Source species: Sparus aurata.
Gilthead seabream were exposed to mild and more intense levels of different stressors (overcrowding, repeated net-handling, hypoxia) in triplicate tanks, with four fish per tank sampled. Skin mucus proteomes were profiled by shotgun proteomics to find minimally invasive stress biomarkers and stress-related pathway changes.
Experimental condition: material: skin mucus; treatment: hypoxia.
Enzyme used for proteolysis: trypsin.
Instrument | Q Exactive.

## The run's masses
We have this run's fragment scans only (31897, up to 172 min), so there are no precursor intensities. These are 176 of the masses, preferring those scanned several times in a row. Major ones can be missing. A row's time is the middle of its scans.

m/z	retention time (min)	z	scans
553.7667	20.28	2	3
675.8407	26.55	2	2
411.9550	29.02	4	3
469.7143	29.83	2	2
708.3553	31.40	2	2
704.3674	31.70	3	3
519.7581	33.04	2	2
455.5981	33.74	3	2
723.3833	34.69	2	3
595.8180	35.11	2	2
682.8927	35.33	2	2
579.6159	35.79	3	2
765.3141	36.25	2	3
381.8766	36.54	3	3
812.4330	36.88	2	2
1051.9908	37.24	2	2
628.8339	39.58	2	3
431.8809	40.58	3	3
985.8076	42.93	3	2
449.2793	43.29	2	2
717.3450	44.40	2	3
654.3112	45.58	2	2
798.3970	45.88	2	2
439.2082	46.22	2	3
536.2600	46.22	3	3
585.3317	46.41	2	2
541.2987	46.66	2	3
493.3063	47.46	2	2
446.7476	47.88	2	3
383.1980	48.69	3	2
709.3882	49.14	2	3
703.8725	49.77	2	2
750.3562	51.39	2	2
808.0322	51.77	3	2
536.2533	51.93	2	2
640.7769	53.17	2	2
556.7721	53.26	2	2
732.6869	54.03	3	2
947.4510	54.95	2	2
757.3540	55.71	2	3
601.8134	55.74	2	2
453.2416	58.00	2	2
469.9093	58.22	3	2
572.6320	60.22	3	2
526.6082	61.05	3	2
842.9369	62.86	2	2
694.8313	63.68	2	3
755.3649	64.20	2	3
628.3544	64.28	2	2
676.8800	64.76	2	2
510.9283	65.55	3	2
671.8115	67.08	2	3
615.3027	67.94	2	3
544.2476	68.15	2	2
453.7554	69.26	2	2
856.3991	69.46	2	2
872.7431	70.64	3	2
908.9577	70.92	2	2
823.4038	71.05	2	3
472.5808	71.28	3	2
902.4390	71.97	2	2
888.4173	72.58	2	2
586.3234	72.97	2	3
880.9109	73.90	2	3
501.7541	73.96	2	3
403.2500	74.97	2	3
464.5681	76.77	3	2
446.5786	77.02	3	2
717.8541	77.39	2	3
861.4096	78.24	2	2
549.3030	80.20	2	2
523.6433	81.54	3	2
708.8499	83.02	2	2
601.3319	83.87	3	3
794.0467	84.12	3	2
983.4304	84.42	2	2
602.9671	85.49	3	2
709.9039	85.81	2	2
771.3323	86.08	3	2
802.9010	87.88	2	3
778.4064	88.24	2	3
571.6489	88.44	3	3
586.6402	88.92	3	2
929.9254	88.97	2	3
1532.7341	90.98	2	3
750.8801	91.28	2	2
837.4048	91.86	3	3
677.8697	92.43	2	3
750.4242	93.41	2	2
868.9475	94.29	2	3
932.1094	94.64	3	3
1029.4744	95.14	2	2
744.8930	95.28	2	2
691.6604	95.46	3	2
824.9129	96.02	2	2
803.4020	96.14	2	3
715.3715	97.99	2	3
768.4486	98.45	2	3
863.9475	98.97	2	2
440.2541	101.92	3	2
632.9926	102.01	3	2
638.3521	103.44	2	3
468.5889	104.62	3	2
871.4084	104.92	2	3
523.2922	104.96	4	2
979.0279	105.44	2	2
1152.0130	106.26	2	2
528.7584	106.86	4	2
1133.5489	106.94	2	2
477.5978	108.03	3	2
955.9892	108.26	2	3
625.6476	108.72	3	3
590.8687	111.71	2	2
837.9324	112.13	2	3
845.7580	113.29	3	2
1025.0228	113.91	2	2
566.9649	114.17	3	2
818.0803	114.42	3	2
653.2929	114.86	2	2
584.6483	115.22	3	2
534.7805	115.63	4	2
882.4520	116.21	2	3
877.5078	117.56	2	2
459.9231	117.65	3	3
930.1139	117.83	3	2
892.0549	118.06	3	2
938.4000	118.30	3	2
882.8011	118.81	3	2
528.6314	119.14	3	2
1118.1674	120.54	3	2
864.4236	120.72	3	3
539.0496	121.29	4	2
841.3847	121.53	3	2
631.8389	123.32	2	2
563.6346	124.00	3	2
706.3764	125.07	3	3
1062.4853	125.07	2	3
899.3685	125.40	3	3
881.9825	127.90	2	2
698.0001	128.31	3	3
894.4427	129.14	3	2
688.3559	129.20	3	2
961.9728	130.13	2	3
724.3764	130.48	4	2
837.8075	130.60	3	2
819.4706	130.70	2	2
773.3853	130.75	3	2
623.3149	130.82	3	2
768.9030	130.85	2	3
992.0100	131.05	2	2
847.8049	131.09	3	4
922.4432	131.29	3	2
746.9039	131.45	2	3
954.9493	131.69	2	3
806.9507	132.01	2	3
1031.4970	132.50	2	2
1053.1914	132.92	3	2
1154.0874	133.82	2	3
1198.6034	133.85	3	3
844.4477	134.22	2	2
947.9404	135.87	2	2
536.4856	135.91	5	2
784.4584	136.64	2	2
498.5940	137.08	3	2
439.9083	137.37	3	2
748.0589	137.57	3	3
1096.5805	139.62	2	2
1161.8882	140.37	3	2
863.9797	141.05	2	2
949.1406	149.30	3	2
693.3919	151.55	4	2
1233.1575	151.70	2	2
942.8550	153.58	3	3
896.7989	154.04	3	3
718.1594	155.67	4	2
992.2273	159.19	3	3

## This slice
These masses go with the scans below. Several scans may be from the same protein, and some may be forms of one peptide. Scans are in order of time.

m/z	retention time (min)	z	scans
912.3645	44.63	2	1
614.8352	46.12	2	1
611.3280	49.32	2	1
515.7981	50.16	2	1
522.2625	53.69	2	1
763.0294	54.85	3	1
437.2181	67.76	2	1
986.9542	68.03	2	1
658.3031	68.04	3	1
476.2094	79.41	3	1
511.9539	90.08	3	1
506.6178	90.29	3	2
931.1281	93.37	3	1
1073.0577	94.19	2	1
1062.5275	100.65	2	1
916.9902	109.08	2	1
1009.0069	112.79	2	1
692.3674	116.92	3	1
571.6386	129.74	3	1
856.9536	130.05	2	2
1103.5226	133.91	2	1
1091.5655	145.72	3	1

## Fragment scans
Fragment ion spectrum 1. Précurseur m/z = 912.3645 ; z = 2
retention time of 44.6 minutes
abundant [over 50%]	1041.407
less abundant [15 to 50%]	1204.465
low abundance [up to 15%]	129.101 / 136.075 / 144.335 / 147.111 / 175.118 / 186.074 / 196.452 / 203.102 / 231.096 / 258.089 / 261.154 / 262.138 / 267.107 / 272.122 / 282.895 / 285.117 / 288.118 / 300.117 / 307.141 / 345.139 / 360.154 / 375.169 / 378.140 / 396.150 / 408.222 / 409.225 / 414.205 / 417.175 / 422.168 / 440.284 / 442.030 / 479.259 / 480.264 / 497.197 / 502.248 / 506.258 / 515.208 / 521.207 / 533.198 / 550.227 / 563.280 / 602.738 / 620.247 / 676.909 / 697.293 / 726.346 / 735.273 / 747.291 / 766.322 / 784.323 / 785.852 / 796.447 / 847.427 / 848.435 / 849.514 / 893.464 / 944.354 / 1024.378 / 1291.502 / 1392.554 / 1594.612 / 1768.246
Sequence: TEGGSTSYPC[Carbamidomethyl]SFQDC[Carbamidomethyl]K
Reliability: 0.99
Other contenders: none in contention
Fragment ions:
1041.407 y8
1204.465 y9
129.101 y1-H2O
231.096 b2
1291.502 y10
203.102 a2
784.323 y6
147.111 y1
735.273 int PC[Carbamidomethyl]SFQD
422.168 y3
136.075 imm. Y
307.141 y2
1392.554 y11
697.293 y5
550.227 y4
521.207 y8 2+
944.354 y7
258.089 int PC[Carbamidomethyl]
515.208 b6-H2O
620.247 b7
288.118 b3
1024.378 y8-NH3
345.139 b4
766.322 y6-H2O
533.198 y4-NH3
602.738 y9 2+

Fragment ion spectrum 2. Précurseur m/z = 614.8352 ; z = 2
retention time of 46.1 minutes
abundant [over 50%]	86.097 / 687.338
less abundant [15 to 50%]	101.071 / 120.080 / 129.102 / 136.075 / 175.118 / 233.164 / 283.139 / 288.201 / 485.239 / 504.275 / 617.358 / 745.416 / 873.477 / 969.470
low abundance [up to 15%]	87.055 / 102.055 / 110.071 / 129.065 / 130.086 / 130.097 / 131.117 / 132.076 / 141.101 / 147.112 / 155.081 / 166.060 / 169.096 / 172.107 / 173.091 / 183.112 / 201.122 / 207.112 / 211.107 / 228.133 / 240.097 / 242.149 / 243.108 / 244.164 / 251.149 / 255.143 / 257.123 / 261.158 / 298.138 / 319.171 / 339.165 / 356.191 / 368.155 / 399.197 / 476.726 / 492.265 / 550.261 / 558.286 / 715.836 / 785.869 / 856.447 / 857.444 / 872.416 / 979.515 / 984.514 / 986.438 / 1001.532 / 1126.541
Sequence: LNQQQISELR
Reliability: 0.99
Other contenders: none in contention
Fragment ions:
86.097 imm. L/I
101.071 imm. Q
504.275 y4
745.416 y6
175.118 y1
288.201 y2
617.358 y5
873.477 y7
228.133 b2
492.265 y8-H2O 2+
558.286 y9 2+
1001.532 y8
87.055 imm. N
339.165 b3-NH3
356.191 b3
211.107 b2-NH3
102.055 imm. E
984.514 y8-NH3
856.447 y7-NH3

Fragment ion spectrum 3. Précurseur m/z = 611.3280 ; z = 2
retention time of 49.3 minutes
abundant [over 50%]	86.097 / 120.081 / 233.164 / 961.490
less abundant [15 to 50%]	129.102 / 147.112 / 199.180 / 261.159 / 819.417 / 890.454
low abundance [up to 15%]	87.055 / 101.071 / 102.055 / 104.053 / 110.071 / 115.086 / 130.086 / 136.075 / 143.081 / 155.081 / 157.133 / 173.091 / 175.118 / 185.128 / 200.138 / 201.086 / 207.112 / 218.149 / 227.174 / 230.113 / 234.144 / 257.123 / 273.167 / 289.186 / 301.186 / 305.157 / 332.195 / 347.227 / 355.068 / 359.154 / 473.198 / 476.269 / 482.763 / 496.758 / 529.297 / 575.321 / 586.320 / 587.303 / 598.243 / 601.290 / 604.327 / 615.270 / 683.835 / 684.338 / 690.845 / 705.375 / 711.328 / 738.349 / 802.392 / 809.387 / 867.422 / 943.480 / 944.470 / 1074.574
Sequence: FLAANTQELSK
Reliability: 0.99
Other contenders: none in contention
Fragment ions:
120.081 imm. F
86.097 imm. L/I
233.164 a2
961.490 y9
261.159 b2
890.454 y8
129.102 y1-H2O
819.417 y7
147.112 y1
332.195 b3
705.375 y6
234.144 y2
476.269 y4
130.086 y1-NH3
347.227 y3
604.327 y5
185.128 int LA
115.086 int AA-CO
157.133 int LA-CO
143.081 int AA
102.055 imm. E
101.071 imm. Q
944.470 y9-NH3
802.392 y7-NH3
473.198 int NTQE
1074.574 y10
943.480 y9-H2O
230.113 int TQ
87.055 imm. N
601.290 b6-NH3
359.154 int TQE
586.320 y5-H2O
257.123 int AAN
587.303 y5-NH3

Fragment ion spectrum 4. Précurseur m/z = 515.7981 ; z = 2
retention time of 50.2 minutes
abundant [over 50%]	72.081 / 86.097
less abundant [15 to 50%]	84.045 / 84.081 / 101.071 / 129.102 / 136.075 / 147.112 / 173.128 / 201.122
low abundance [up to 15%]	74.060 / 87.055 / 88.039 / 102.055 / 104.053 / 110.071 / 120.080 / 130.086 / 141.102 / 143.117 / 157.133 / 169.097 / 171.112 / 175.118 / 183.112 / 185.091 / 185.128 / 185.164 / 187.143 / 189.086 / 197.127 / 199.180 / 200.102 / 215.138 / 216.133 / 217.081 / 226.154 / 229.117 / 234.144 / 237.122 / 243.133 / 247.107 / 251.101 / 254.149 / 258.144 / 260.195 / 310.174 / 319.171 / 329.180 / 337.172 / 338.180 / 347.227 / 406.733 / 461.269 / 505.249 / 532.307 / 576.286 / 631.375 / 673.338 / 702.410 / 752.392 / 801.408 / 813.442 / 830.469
Sequence: SIQAVANSLK
Reliability: 0.99
Other contenders: none in contention
Fragment ions:
86.097 imm. L/I
72.081 imm. V
173.128 a2
201.122 b2
129.102 y1-H2O
101.071 imm. Q
147.112 y1
84.045 imm. Q-NH3
84.081 imm. K-NH3
130.086 y1-NH3
406.733 y8-H2O 2+
532.307 y5
183.112 b2-H2O
702.410 y7
87.055 imm. N
347.227 y3
631.375 y6
329.180 b3
143.117 int AV-CO
830.469 y8
171.112 int AV
258.144 y5-NH3 2+
260.195 y2
813.442 y8-NH3
200.102 int QA
461.269 y4
Probably mixed in: LDEPAWSGR [z=2] - y1 175.118, b2 229.117, y3 319.171, y4 505.249, y5 576.286, y6 673.338

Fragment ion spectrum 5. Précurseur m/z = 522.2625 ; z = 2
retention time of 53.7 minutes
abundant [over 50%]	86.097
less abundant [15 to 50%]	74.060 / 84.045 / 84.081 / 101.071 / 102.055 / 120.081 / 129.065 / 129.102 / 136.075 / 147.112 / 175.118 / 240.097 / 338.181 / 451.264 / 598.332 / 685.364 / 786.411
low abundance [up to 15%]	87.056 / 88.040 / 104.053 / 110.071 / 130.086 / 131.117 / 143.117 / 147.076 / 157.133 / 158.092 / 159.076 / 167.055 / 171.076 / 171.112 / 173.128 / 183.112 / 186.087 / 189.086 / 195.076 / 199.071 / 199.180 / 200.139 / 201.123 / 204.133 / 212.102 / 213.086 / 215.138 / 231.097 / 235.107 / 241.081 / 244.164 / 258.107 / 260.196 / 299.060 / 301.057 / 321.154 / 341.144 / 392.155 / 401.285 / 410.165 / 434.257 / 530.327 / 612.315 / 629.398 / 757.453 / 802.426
Sequence: EQTSFLYR
Reliability: 0.99
Other contenders: none in contention
Fragment ions:
86.097 imm. L/I
84.045 imm. E-H2O
120.081 imm. F
175.118 y1
136.075 imm. Y
240.097 b2-H2O
101.071 imm. Q
786.411 y6
102.055 a1
451.264 y3
338.181 y2
74.060 imm. T
685.364 y5
598.332 y4
158.092 y1-NH3
241.081 b2-NH3
341.144 b3-H2O
258.107 b2
189.086 int TS
171.076 int TS-H2O
321.154 y2-NH3
235.107 int SF
Probably mixed in: TGQGAVELLR [z=2] - b2 159.076, y3 401.285, y4 530.327, y5 629.398, y7 757.453

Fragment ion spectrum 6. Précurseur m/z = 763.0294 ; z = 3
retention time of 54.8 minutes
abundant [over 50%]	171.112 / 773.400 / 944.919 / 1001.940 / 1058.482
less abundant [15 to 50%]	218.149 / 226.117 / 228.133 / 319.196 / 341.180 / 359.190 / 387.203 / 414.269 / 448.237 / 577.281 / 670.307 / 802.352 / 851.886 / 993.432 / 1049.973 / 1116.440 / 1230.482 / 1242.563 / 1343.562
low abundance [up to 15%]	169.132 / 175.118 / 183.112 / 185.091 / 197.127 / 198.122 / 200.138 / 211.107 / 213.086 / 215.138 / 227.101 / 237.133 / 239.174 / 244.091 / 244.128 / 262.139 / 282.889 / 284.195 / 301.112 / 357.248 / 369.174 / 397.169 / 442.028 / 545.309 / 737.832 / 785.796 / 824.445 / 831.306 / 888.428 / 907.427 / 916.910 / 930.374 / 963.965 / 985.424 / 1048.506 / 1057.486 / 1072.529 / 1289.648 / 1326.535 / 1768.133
Sequence: unidentified
Seems to contain ions of: AVLNGEVEDRDEADPVEETAK [z=3] - b2 171.112, y2 218.149, b3 284.195, y3 319.196, y4 448.237, y5 577.281, y7 773.400, y8 888.428

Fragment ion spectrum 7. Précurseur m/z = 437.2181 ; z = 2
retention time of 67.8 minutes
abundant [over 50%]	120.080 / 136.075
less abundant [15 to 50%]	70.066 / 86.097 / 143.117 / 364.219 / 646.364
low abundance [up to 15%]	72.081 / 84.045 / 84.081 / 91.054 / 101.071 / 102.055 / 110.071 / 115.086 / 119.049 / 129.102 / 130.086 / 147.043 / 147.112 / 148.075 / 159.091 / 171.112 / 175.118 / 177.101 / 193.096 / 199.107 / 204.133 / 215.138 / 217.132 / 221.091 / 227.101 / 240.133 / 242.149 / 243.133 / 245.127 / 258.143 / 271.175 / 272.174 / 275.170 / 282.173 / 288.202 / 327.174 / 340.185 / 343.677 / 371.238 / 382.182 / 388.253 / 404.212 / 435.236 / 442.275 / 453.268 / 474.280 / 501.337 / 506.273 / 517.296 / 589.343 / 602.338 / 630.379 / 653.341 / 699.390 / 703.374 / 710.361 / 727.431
Sequence: unknown

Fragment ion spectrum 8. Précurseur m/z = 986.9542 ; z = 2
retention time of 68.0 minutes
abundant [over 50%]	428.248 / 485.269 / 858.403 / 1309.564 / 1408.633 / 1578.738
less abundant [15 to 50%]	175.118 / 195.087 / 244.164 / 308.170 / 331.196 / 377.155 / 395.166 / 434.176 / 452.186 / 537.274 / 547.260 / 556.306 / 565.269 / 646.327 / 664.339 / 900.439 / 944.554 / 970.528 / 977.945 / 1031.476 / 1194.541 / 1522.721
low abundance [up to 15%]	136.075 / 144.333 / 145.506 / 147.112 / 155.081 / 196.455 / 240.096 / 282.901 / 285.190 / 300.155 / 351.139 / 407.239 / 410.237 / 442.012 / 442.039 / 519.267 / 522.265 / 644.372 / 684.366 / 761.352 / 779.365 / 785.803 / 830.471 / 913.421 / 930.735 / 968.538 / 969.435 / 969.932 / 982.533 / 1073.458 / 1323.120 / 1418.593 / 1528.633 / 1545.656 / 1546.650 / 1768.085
Sequence: EQHGIVDYMSEQAGPPSK
Reliability: 0.99
Other contenders: none in contention
Fragment ions:
428.248 y4
485.269 y5
858.403 y16 2+
1408.633 y13
1578.738 y15
1309.564 y12
565.269 b5
395.166 b3
977.945 precursor-H2O 2+
452.186 b4
377.155 b3-H2O
900.439 y9
556.306 y6
434.176 b4-H2O
547.260 b5-H2O
1031.476 y10
1194.541 y11
331.196 y3
308.170 int HGI
646.327 b6-H2O
664.339 b6
537.274 a5
195.087 int HG
1546.650 b14 iso1
684.366 y7
155.081 int GP
407.239 int HGIV
410.237 y4-H2O
1545.656 b14
1528.633 b14-NH3
147.112 y1
136.075 imm. Y
779.365 b7
1073.458 b9
240.096 b2-H2O
913.421 y17-H2O 2+

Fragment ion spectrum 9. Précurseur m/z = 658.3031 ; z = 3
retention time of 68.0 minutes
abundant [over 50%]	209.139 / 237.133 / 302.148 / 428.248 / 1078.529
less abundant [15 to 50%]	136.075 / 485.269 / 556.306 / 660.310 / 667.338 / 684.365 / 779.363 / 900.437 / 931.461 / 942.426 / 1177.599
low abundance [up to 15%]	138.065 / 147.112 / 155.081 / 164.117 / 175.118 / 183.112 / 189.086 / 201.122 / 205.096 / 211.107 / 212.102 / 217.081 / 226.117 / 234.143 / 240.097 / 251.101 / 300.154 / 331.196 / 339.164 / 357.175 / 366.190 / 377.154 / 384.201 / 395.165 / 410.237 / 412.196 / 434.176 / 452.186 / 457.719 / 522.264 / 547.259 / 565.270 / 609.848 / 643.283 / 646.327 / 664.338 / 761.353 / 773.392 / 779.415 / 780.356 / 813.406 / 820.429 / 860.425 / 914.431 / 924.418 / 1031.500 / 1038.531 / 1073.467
Same neutral mass as scan 8, in a different charge state and at about the same time. Shared peaks include scan 8's b9, y1, y3, y4, y5, y6, y7 and y9.
Sequence: EQHGIVDYMSEQAGPPSK
Reliability: 0.90
Other contenders: none in contention
Fragment ions:
428.248 y4
900.437 y9
136.075 imm. Y
485.269 y5
942.426 b8
556.306 y6
779.363 b7
684.365 y7
667.338 y7-NH3
331.196 y3
813.406 y8
565.270 b5
339.164 int GPPS
217.081 int SE
547.259 b5-H2O
664.338 b6
1073.467 b9
395.165 b3
434.176 b4-H2O
452.186 b4
914.431 a8
240.097 b2-H2O
234.143 y2
147.112 y1
924.418 b8-H2O
189.086 int SE-CO
155.081 int GP
646.327 b6-H2O
410.237 y4-H2O
226.117 int AGP
377.154 b3-H2O
Probably mixed in: HVFASLPQMER [z=2] - y1 175.118, b2 237.133, b3 384.201, y5 660.310, y6 773.392, y7 860.425, y8 931.461, y9 1078.529, y10 1177.599

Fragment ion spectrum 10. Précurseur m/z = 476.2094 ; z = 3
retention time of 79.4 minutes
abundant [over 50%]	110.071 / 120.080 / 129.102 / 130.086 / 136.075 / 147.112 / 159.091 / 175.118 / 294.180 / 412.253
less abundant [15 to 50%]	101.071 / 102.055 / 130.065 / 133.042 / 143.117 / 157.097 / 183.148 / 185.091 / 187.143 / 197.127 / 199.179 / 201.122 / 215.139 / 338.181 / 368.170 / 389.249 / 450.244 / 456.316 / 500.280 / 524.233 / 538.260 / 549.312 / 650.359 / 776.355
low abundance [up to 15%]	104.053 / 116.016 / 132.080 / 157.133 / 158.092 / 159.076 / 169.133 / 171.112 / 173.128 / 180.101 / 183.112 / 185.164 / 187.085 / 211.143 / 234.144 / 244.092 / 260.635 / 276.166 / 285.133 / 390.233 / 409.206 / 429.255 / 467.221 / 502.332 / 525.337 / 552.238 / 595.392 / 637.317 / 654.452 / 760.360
Sequence: M[Oxidation]FHPTC[Carbamidomethyl]LDDFK
Reliability: 0.99
Other contenders: none in contention
Fragment ions:
120.080 imm. F
129.102 y1-H2O
147.112 y1
110.071 imm. H
130.086 y1-NH3
294.180 y2
133.042 imm. C(cam)
368.170 b3-CH4SO
524.233 y4
104.053 imm. M
409.206 y3
637.317 y5

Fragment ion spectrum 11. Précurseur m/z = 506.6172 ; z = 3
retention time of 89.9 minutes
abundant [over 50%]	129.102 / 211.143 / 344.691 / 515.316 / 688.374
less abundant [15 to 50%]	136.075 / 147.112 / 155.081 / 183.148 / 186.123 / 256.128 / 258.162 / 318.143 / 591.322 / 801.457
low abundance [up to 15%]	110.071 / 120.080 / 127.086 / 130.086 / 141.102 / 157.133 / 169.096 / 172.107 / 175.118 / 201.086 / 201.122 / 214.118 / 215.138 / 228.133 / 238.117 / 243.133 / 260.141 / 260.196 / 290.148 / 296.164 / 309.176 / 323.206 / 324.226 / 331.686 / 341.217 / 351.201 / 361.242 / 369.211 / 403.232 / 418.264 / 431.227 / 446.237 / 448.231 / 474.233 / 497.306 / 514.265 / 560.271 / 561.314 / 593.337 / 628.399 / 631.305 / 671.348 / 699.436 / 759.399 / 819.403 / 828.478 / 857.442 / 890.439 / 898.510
Sequence: MKPGYLEALPGTLK
Reliability: 0.99
Other contenders: none in contention
Fragment ions:
515.316 y5
129.102 y1-H2O
136.075 imm. Y
318.143 int PGY
258.162 y5 2+
256.128 int PGT
147.112 y1
699.436 y7
631.305 int PGYLEA
497.306 y5-H2O
130.086 y1-NH3
369.211 int LPGT
890.439 b8
828.478 y8
628.399 y6
560.271 int PGYLE
238.117 int PGT-H2O
418.264 y4
431.227 int PGYL
260.196 y2
341.217 y7-H2O 2+
201.122 y4-NH3 2+
260.141 b2
361.242 y3
819.403 b7
446.237 int KPGY
Probably mixed in: LPIPPAFTR [z=2] - y1 175.118, b2 211.143, b3 324.226, y5 591.322, y6 688.374, y7 801.457, y8 898.510

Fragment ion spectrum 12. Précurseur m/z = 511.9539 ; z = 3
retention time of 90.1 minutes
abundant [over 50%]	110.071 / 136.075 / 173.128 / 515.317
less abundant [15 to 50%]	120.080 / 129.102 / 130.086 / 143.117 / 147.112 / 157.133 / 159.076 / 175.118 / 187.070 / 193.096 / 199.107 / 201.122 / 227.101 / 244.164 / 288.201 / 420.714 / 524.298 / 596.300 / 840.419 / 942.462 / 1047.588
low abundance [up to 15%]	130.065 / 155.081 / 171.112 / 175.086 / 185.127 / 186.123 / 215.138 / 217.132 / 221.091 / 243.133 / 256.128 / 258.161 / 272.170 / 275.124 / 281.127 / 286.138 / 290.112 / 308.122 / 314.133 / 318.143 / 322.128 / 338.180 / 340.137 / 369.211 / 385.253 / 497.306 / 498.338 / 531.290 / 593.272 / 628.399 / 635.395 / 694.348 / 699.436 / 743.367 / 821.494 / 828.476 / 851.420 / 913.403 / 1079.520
Relative to scan 11, this peptide measures about 16.01 Da heavier. Recurring here: that scan's y1, y5, y5 2+, y6, y7 and y8.
Sequence: M[Oxidation]KPGYLEALPGTLK
Reliability: 0.90
Other contenders: SLEGVPESVHLLPR isolated at M+1 (0.05)
Fragment ions (first sequence):
515.317 y5
136.075 imm. Y
129.102 y1-H2O
147.112 y1
201.122 y4-NH3 2+
130.086 y1-NH3
256.128 int PGT
258.161 y5 2+
699.436 y7
593.272 b5
828.476 y8
369.211 int LPGT
628.399 y6
497.306 y5-H2O
318.143 int PGY

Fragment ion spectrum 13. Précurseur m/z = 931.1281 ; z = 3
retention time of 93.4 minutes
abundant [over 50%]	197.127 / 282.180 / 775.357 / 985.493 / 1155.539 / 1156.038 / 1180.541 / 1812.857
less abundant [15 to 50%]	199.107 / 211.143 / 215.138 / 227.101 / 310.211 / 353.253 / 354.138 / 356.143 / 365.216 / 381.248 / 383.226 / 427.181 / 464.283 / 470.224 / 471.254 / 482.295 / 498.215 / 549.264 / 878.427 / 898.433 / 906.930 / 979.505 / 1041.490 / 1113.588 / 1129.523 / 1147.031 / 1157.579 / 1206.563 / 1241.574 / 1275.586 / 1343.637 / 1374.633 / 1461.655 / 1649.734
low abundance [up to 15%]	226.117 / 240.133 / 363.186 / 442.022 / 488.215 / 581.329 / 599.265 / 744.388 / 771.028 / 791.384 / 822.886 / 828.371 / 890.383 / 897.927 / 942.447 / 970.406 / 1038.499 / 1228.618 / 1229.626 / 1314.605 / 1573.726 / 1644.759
Sequence: VPIATPEEAAPAATEDDKPLPEWSEK
Reliability: 0.99
Other contenders: none in contention
Fragment ions:
1156.038 y21 2+ iso1
985.493 y8
1812.857 y16
775.357 y6
1155.539 y21 2+
197.127 b2
282.180 int PIA
381.248 b4
906.930 y16 2+
482.295 b5
211.143 int PI
498.215 int PEEAA
227.101 int PE
356.143 int PEE
383.226 int PIAT
1241.574 y23 2+
470.224 int PAATE
464.283 b5-H2O
310.211 b3
898.433 y16-H2O 2+ iso1
427.181 int PEEA
353.253 a4
199.107 int TP
549.264 y4
1147.031 y21-NH3 2+
979.505 b10
1343.637 y11
1113.588 y9
1229.626 y10 iso1
363.186 y3
942.447 y17 2+
1644.759 y14
1314.605 b25-NH3 2+
822.886 y14 2+
240.133 int AAP
1228.618 y10
1573.726 y13
897.927 y16-H2O 2+

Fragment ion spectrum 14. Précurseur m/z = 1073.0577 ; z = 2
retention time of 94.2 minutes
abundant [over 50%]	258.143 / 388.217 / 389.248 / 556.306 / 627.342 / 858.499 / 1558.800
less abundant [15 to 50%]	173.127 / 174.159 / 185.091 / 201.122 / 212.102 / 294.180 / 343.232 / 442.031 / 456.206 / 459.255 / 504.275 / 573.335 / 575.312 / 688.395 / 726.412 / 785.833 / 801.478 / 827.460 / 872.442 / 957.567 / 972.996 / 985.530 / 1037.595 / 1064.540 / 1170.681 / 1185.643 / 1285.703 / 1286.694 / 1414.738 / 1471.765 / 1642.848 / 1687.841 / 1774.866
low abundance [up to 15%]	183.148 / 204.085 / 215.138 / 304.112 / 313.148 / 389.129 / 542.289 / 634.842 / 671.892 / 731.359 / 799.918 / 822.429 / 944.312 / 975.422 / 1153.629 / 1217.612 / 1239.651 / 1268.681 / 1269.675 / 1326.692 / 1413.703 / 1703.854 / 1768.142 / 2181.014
Sequence: SLGLSESGEDVNVGILADGGKK
Reliability: 0.99
Other contenders: none in contention
Fragment ions:
858.499 y9
258.143 b3
389.248 y4
1558.800 y16
688.395 y7
1414.738 y14
575.312 y6
173.127 a2
1471.765 y15
201.122 b2
1774.866 y18
1170.681 y12
1064.540 precursor-NH3 2+
504.275 y5
1285.703 y13
1687.841 y17
972.996 y20 2+
957.567 y10
801.478 y8
1269.675 y13-NH3 iso1
975.422 b10
304.112 int SES
634.842 y13-NH3 2+
1268.681 y13-NH3
389.129 int SGED
731.359 b8

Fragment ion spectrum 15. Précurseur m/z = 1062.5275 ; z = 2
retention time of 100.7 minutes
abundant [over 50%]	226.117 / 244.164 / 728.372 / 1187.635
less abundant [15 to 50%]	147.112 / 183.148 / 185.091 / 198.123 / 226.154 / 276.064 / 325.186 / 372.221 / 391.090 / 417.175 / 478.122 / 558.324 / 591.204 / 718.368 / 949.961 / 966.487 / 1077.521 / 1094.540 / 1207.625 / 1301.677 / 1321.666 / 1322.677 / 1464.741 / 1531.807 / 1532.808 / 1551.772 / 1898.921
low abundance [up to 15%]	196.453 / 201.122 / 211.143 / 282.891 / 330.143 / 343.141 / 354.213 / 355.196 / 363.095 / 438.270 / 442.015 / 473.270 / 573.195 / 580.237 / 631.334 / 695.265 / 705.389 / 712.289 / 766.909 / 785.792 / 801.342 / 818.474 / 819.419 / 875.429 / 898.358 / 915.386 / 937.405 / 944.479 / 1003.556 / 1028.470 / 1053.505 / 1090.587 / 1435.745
Sequence: PQPSYSYNPSGQLFSVQPK
Reliability: 0.99
Other contenders: none in contention
Fragment ions:
244.164 y2
226.117 b2
1187.635 y11
1898.921 y17
1301.677 y12
372.221 y3
949.961 y17 2+
325.186 int VQP
198.123 a2
1551.772 y14
226.154 y2-H2O
147.112 y1
558.324 y5
185.091 int PS
1464.741 y13
1003.556 y9
354.213 y3-H2O
355.196 y3-NH3
818.474 y7
712.289 int PSYSYN
937.405 b8
705.389 y6
1090.587 y10
1053.505 precursor-H2O 2+

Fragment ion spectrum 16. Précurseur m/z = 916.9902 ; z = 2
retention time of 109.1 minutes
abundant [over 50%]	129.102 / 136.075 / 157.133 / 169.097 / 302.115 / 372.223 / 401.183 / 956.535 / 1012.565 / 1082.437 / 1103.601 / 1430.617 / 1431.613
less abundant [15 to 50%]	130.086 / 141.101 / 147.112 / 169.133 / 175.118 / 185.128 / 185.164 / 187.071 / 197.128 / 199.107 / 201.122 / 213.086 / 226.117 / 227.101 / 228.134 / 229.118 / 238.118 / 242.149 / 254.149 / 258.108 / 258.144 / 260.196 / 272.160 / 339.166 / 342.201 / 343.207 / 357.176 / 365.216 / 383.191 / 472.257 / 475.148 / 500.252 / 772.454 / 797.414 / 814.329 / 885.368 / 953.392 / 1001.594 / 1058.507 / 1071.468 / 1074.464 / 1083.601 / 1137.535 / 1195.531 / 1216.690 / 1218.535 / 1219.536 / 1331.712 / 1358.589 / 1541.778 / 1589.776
Sequence: AATQNMIFPSPGSSAILK
Reliability: 0.90
Other contenders: none in contention
Fragment ions:
956.535 y10
1103.601 y11
129.102 y1-H2O
226.117 b3-H2O
147.112 y1
772.454 y8
130.086 y1-NH3
260.196 y2
1216.690 y12

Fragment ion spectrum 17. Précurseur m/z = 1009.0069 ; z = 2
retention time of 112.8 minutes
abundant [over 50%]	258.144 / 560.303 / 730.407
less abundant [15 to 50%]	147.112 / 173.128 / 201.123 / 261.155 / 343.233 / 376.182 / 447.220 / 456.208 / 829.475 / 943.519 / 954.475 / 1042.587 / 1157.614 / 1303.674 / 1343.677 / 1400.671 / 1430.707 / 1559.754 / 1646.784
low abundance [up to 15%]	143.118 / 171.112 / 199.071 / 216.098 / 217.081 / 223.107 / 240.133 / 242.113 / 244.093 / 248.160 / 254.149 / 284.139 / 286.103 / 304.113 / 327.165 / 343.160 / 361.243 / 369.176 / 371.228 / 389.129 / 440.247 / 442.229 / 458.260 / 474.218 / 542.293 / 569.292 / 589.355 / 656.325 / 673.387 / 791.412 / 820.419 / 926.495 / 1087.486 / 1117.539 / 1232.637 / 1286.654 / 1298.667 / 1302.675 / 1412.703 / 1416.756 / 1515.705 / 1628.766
Compared with scan 14, this peptide measures about 128.10 Da lighter. Recurring here: that scan's b2 and b3. Shifted by that mass: that scan's y5 to 376.182 (y4 here), y6 to 447.220 (y5 here), y7 to 560.303 (y6 here), y8 to 673.387 (y7 here), y9 to 730.407 (y8 here).
Sequence: SLGLSESGEDVNVGILADGGK
Reliability: 0.99
Other contenders: none in contention
Fragment ions:
258.144 b3
730.407 y8
560.303 y6
447.220 y5
943.519 y10
1430.707 y15
261.155 y3
201.123 b2
376.182 y4
173.128 a2
1343.677 y14
1646.784 y17
829.475 y9
343.233 a4
1157.614 y12
1042.587 y11
1559.754 y16
147.112 y1
171.112 int LG
1286.654 y13
143.118 int LG-CO
371.228 b4
673.387 y7
217.081 int SE
240.133 b3-H2O
199.071 int SE-H2O
244.093 int ADG
304.113 int SES
440.247 b5-H2O
389.129 int SGED
286.103 int SES-H2O
542.293 y6-H2O
1412.703 y15-H2O
1628.766 y17-H2O
569.292 b6-H2O
926.495 y10-NH3
458.260 b5
656.325 b7-H2O
Probably mixed in: GTTNEDPWYYSDEVLTK [z=2] - y2 248.160, y3 361.243, y5 589.355, y7 791.412, y8 954.475, y9 1117.539, y11 1400.671, y12 1515.705

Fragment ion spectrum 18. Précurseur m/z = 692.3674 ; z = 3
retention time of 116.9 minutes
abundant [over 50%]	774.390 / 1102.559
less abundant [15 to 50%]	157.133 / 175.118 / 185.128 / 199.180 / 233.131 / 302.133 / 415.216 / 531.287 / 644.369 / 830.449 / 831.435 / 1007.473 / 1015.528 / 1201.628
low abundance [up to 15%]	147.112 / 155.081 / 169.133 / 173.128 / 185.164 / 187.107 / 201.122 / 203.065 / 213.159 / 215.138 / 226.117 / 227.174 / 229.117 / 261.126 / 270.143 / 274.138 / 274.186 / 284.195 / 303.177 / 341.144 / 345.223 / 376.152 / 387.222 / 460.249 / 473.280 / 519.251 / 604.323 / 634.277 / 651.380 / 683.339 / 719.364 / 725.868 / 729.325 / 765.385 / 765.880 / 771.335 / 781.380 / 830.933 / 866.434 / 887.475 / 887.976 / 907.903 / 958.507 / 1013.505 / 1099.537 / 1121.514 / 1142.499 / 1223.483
Sequence: SDVLLPGADVSLDDRAYLR
Reliability: 0.90
Other contenders: none in contention
Fragment ions:
774.390 y14 2+
302.133 b3
175.118 y1
831.435 y15 2+ iso1
415.216 b4
830.933 y15 2+
604.323 y10 2+
887.976 y16 2+ iso1
765.880 y14-NH3 2+
341.144 int PGAD
887.475 y16 2+
203.065 b2
725.868 y13 2+
765.385 y14-H2O 2+
274.138 a3
387.222 a4
226.117 int PGA

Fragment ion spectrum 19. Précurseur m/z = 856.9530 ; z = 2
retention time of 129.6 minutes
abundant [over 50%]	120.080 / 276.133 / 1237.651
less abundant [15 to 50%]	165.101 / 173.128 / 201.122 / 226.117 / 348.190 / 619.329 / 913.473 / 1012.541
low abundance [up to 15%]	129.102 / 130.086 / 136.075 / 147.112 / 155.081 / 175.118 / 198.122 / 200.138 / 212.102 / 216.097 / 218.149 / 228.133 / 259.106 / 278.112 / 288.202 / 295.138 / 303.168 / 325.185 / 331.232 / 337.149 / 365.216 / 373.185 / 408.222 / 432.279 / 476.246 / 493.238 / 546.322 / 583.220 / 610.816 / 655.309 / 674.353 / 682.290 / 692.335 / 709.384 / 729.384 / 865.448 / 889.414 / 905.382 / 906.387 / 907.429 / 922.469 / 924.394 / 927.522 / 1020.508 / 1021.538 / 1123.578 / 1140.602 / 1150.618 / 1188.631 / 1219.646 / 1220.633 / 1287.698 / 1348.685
Sequence: SLFQPQVGFYNTLAK
Reliability: 0.99
Other contenders: none in contention
Fragment ions:
120.080 imm. F
1237.651 y11
276.133 int FQ
201.122 b2
173.128 a2
913.473 y8
226.117 int QP
1012.541 y9
348.190 b3
619.329 y11 2+
325.185 int PQV
129.102 y1-H2O
674.353 y12-H2O 2+
147.112 y1
709.384 y6
546.322 y5
136.075 imm. Y
1348.685 y12-NH3
218.149 y2
1123.578 y10-NH3
1220.633 y11-NH3
1140.602 y10
373.185 int FQP
130.086 y1-NH3
610.816 y11-NH3 2+
432.279 y4
1219.646 y11-H2O
200.138 y2-H2O
692.335 int PQVGFY
476.246 b4
331.232 y3
228.133 int QV
198.122 int QP-CO
216.097 int NT
278.112 int YN

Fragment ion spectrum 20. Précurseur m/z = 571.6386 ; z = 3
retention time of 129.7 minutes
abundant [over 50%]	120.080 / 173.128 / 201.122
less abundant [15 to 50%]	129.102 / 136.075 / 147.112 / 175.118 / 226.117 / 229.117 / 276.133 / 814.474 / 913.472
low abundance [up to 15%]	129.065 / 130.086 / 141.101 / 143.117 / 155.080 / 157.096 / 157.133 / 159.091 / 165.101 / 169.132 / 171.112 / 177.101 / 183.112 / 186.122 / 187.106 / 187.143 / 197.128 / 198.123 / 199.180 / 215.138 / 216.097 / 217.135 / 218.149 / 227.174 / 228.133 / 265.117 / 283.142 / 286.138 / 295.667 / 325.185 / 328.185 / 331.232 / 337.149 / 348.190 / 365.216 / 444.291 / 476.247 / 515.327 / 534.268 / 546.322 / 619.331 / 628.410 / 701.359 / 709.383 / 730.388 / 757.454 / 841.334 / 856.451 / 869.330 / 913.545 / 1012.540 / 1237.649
Same neutral mass as scan 19, in a different charge state and at about the same time. Recurring here: that scan's y2, y3, y5, y6, y8, y9, y11 and y11 2+.
Sequence: SLFQPQVGFYNTLAK
Reliability: 0.99
Other contenders: none in contention
Fragment ions:
120.080 imm. F
201.122 b2
173.128 a2
136.075 imm. Y
226.117 int QP
276.133 int FQ
129.102 y1-H2O
147.112 y1
913.472 y8
709.383 y6
130.086 y1-NH3
546.322 y5
476.247 b4
1012.540 y9
348.190 b3
325.185 int PQV
215.138 int TL
157.096 int VG
218.149 y2
183.112 b2-H2O
197.128 int TL-H2O
187.143 int TL-CO
331.232 y3
856.451 y7
619.331 y11 2+
198.123 int QP-CO
1237.649 y11
701.359 b6
216.097 int NT
228.133 int QV

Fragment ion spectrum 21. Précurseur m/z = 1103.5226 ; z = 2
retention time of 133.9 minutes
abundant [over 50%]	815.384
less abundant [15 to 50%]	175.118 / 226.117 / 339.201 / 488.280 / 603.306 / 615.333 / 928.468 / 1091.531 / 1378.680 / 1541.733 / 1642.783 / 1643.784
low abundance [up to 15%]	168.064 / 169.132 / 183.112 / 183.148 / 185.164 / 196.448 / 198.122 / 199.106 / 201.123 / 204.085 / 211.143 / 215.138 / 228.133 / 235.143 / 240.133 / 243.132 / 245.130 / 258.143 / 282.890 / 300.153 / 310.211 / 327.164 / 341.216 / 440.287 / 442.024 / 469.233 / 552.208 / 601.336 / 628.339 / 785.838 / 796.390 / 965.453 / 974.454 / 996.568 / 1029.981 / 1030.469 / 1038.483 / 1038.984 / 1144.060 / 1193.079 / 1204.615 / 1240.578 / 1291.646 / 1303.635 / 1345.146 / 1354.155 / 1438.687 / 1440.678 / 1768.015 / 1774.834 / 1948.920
Sequence: none found

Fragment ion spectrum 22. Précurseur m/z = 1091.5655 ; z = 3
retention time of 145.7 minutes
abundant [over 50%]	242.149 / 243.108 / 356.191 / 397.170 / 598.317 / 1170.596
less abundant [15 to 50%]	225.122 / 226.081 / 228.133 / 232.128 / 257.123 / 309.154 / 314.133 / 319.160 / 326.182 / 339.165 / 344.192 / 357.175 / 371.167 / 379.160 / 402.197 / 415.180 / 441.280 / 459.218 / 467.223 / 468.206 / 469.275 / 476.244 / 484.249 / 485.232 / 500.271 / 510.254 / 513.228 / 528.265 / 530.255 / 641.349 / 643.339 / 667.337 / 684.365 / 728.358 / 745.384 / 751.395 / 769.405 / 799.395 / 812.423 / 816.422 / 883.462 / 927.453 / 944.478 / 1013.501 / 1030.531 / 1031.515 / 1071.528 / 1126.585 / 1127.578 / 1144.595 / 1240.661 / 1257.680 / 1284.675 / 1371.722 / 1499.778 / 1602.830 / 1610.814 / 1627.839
Sequence: unknown

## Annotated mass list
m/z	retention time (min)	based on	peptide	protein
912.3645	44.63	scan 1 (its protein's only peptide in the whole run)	TEGGSTSYPC[Carbamidomethyl]SFQDC[Carbamidomethyl]K	ZFAND1 (rests on one peptide)
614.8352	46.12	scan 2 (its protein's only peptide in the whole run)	LNQQQISELR	HOOK2 (rests on one peptide)
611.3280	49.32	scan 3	FLAANTQELSK	SRRT
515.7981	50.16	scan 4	SIQAVANSLK	AKT2
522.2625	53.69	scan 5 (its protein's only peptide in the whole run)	EQTSFLYR	kctd17 (rests on one peptide)
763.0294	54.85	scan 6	no label	-
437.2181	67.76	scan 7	no label	-
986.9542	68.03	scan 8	EQHGIVDYMSEQAGPPSK	PDIA4
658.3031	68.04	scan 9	EQHGIVDYMSEQAGPPSK	PDIA4
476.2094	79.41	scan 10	M[Oxidation]FHPTC[Carbamidomethyl]LDDFK	GSTM3
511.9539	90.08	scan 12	M[Oxidation]KPGYLEALPGTLK	GSTM3
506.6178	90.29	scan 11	MKPGYLEALPGTLK	GSTM3
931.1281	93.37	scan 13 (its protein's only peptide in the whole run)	VPIATPEEAAPAATEDDKPLPEWSEK	SPART (rests on one peptide)
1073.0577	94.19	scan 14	SLGLSESGEDVNVGILADGGKK	PDIA4
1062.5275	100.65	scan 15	PQPSYSYNPSGQLFSVQPK	rela
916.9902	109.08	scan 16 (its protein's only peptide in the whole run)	AATQNMIFPSPGSSAILK	MYCBP2 (rests on one peptide)
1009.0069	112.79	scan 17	SLGLSESGEDVNVGILADGGK	PDIA4
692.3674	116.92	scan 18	SDVLLPGADVSLDDRAYLR	sec24c
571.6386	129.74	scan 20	SLFQPQVGFYNTLAK	sec24c
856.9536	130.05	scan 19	SLFQPQVGFYNTLAK	sec24c
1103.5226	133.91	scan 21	no label	-
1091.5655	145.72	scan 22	no label	-

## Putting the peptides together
- Scans 8, 9, 14 and 17: 3 peptides of Protein disulfide-isomerase A4 (PDIA4, A0A671WKI0). These scans cover residues 266-283 and 459-480 of its 640 residues.
- Scans 10, 11 and 12: 2 peptides of glutathione transferase (GSTM3, A0A671TME4). These scans cover residues 122-135 and 168-178 of its 219 residues.
- Scans 18, 19 and 20: 2 peptides of SEC24 homolog C, COPII coat complex component (sec24c, A0A671WJJ9). These scans cover residues 834-848 and 1077-1095 of its 1278 residues.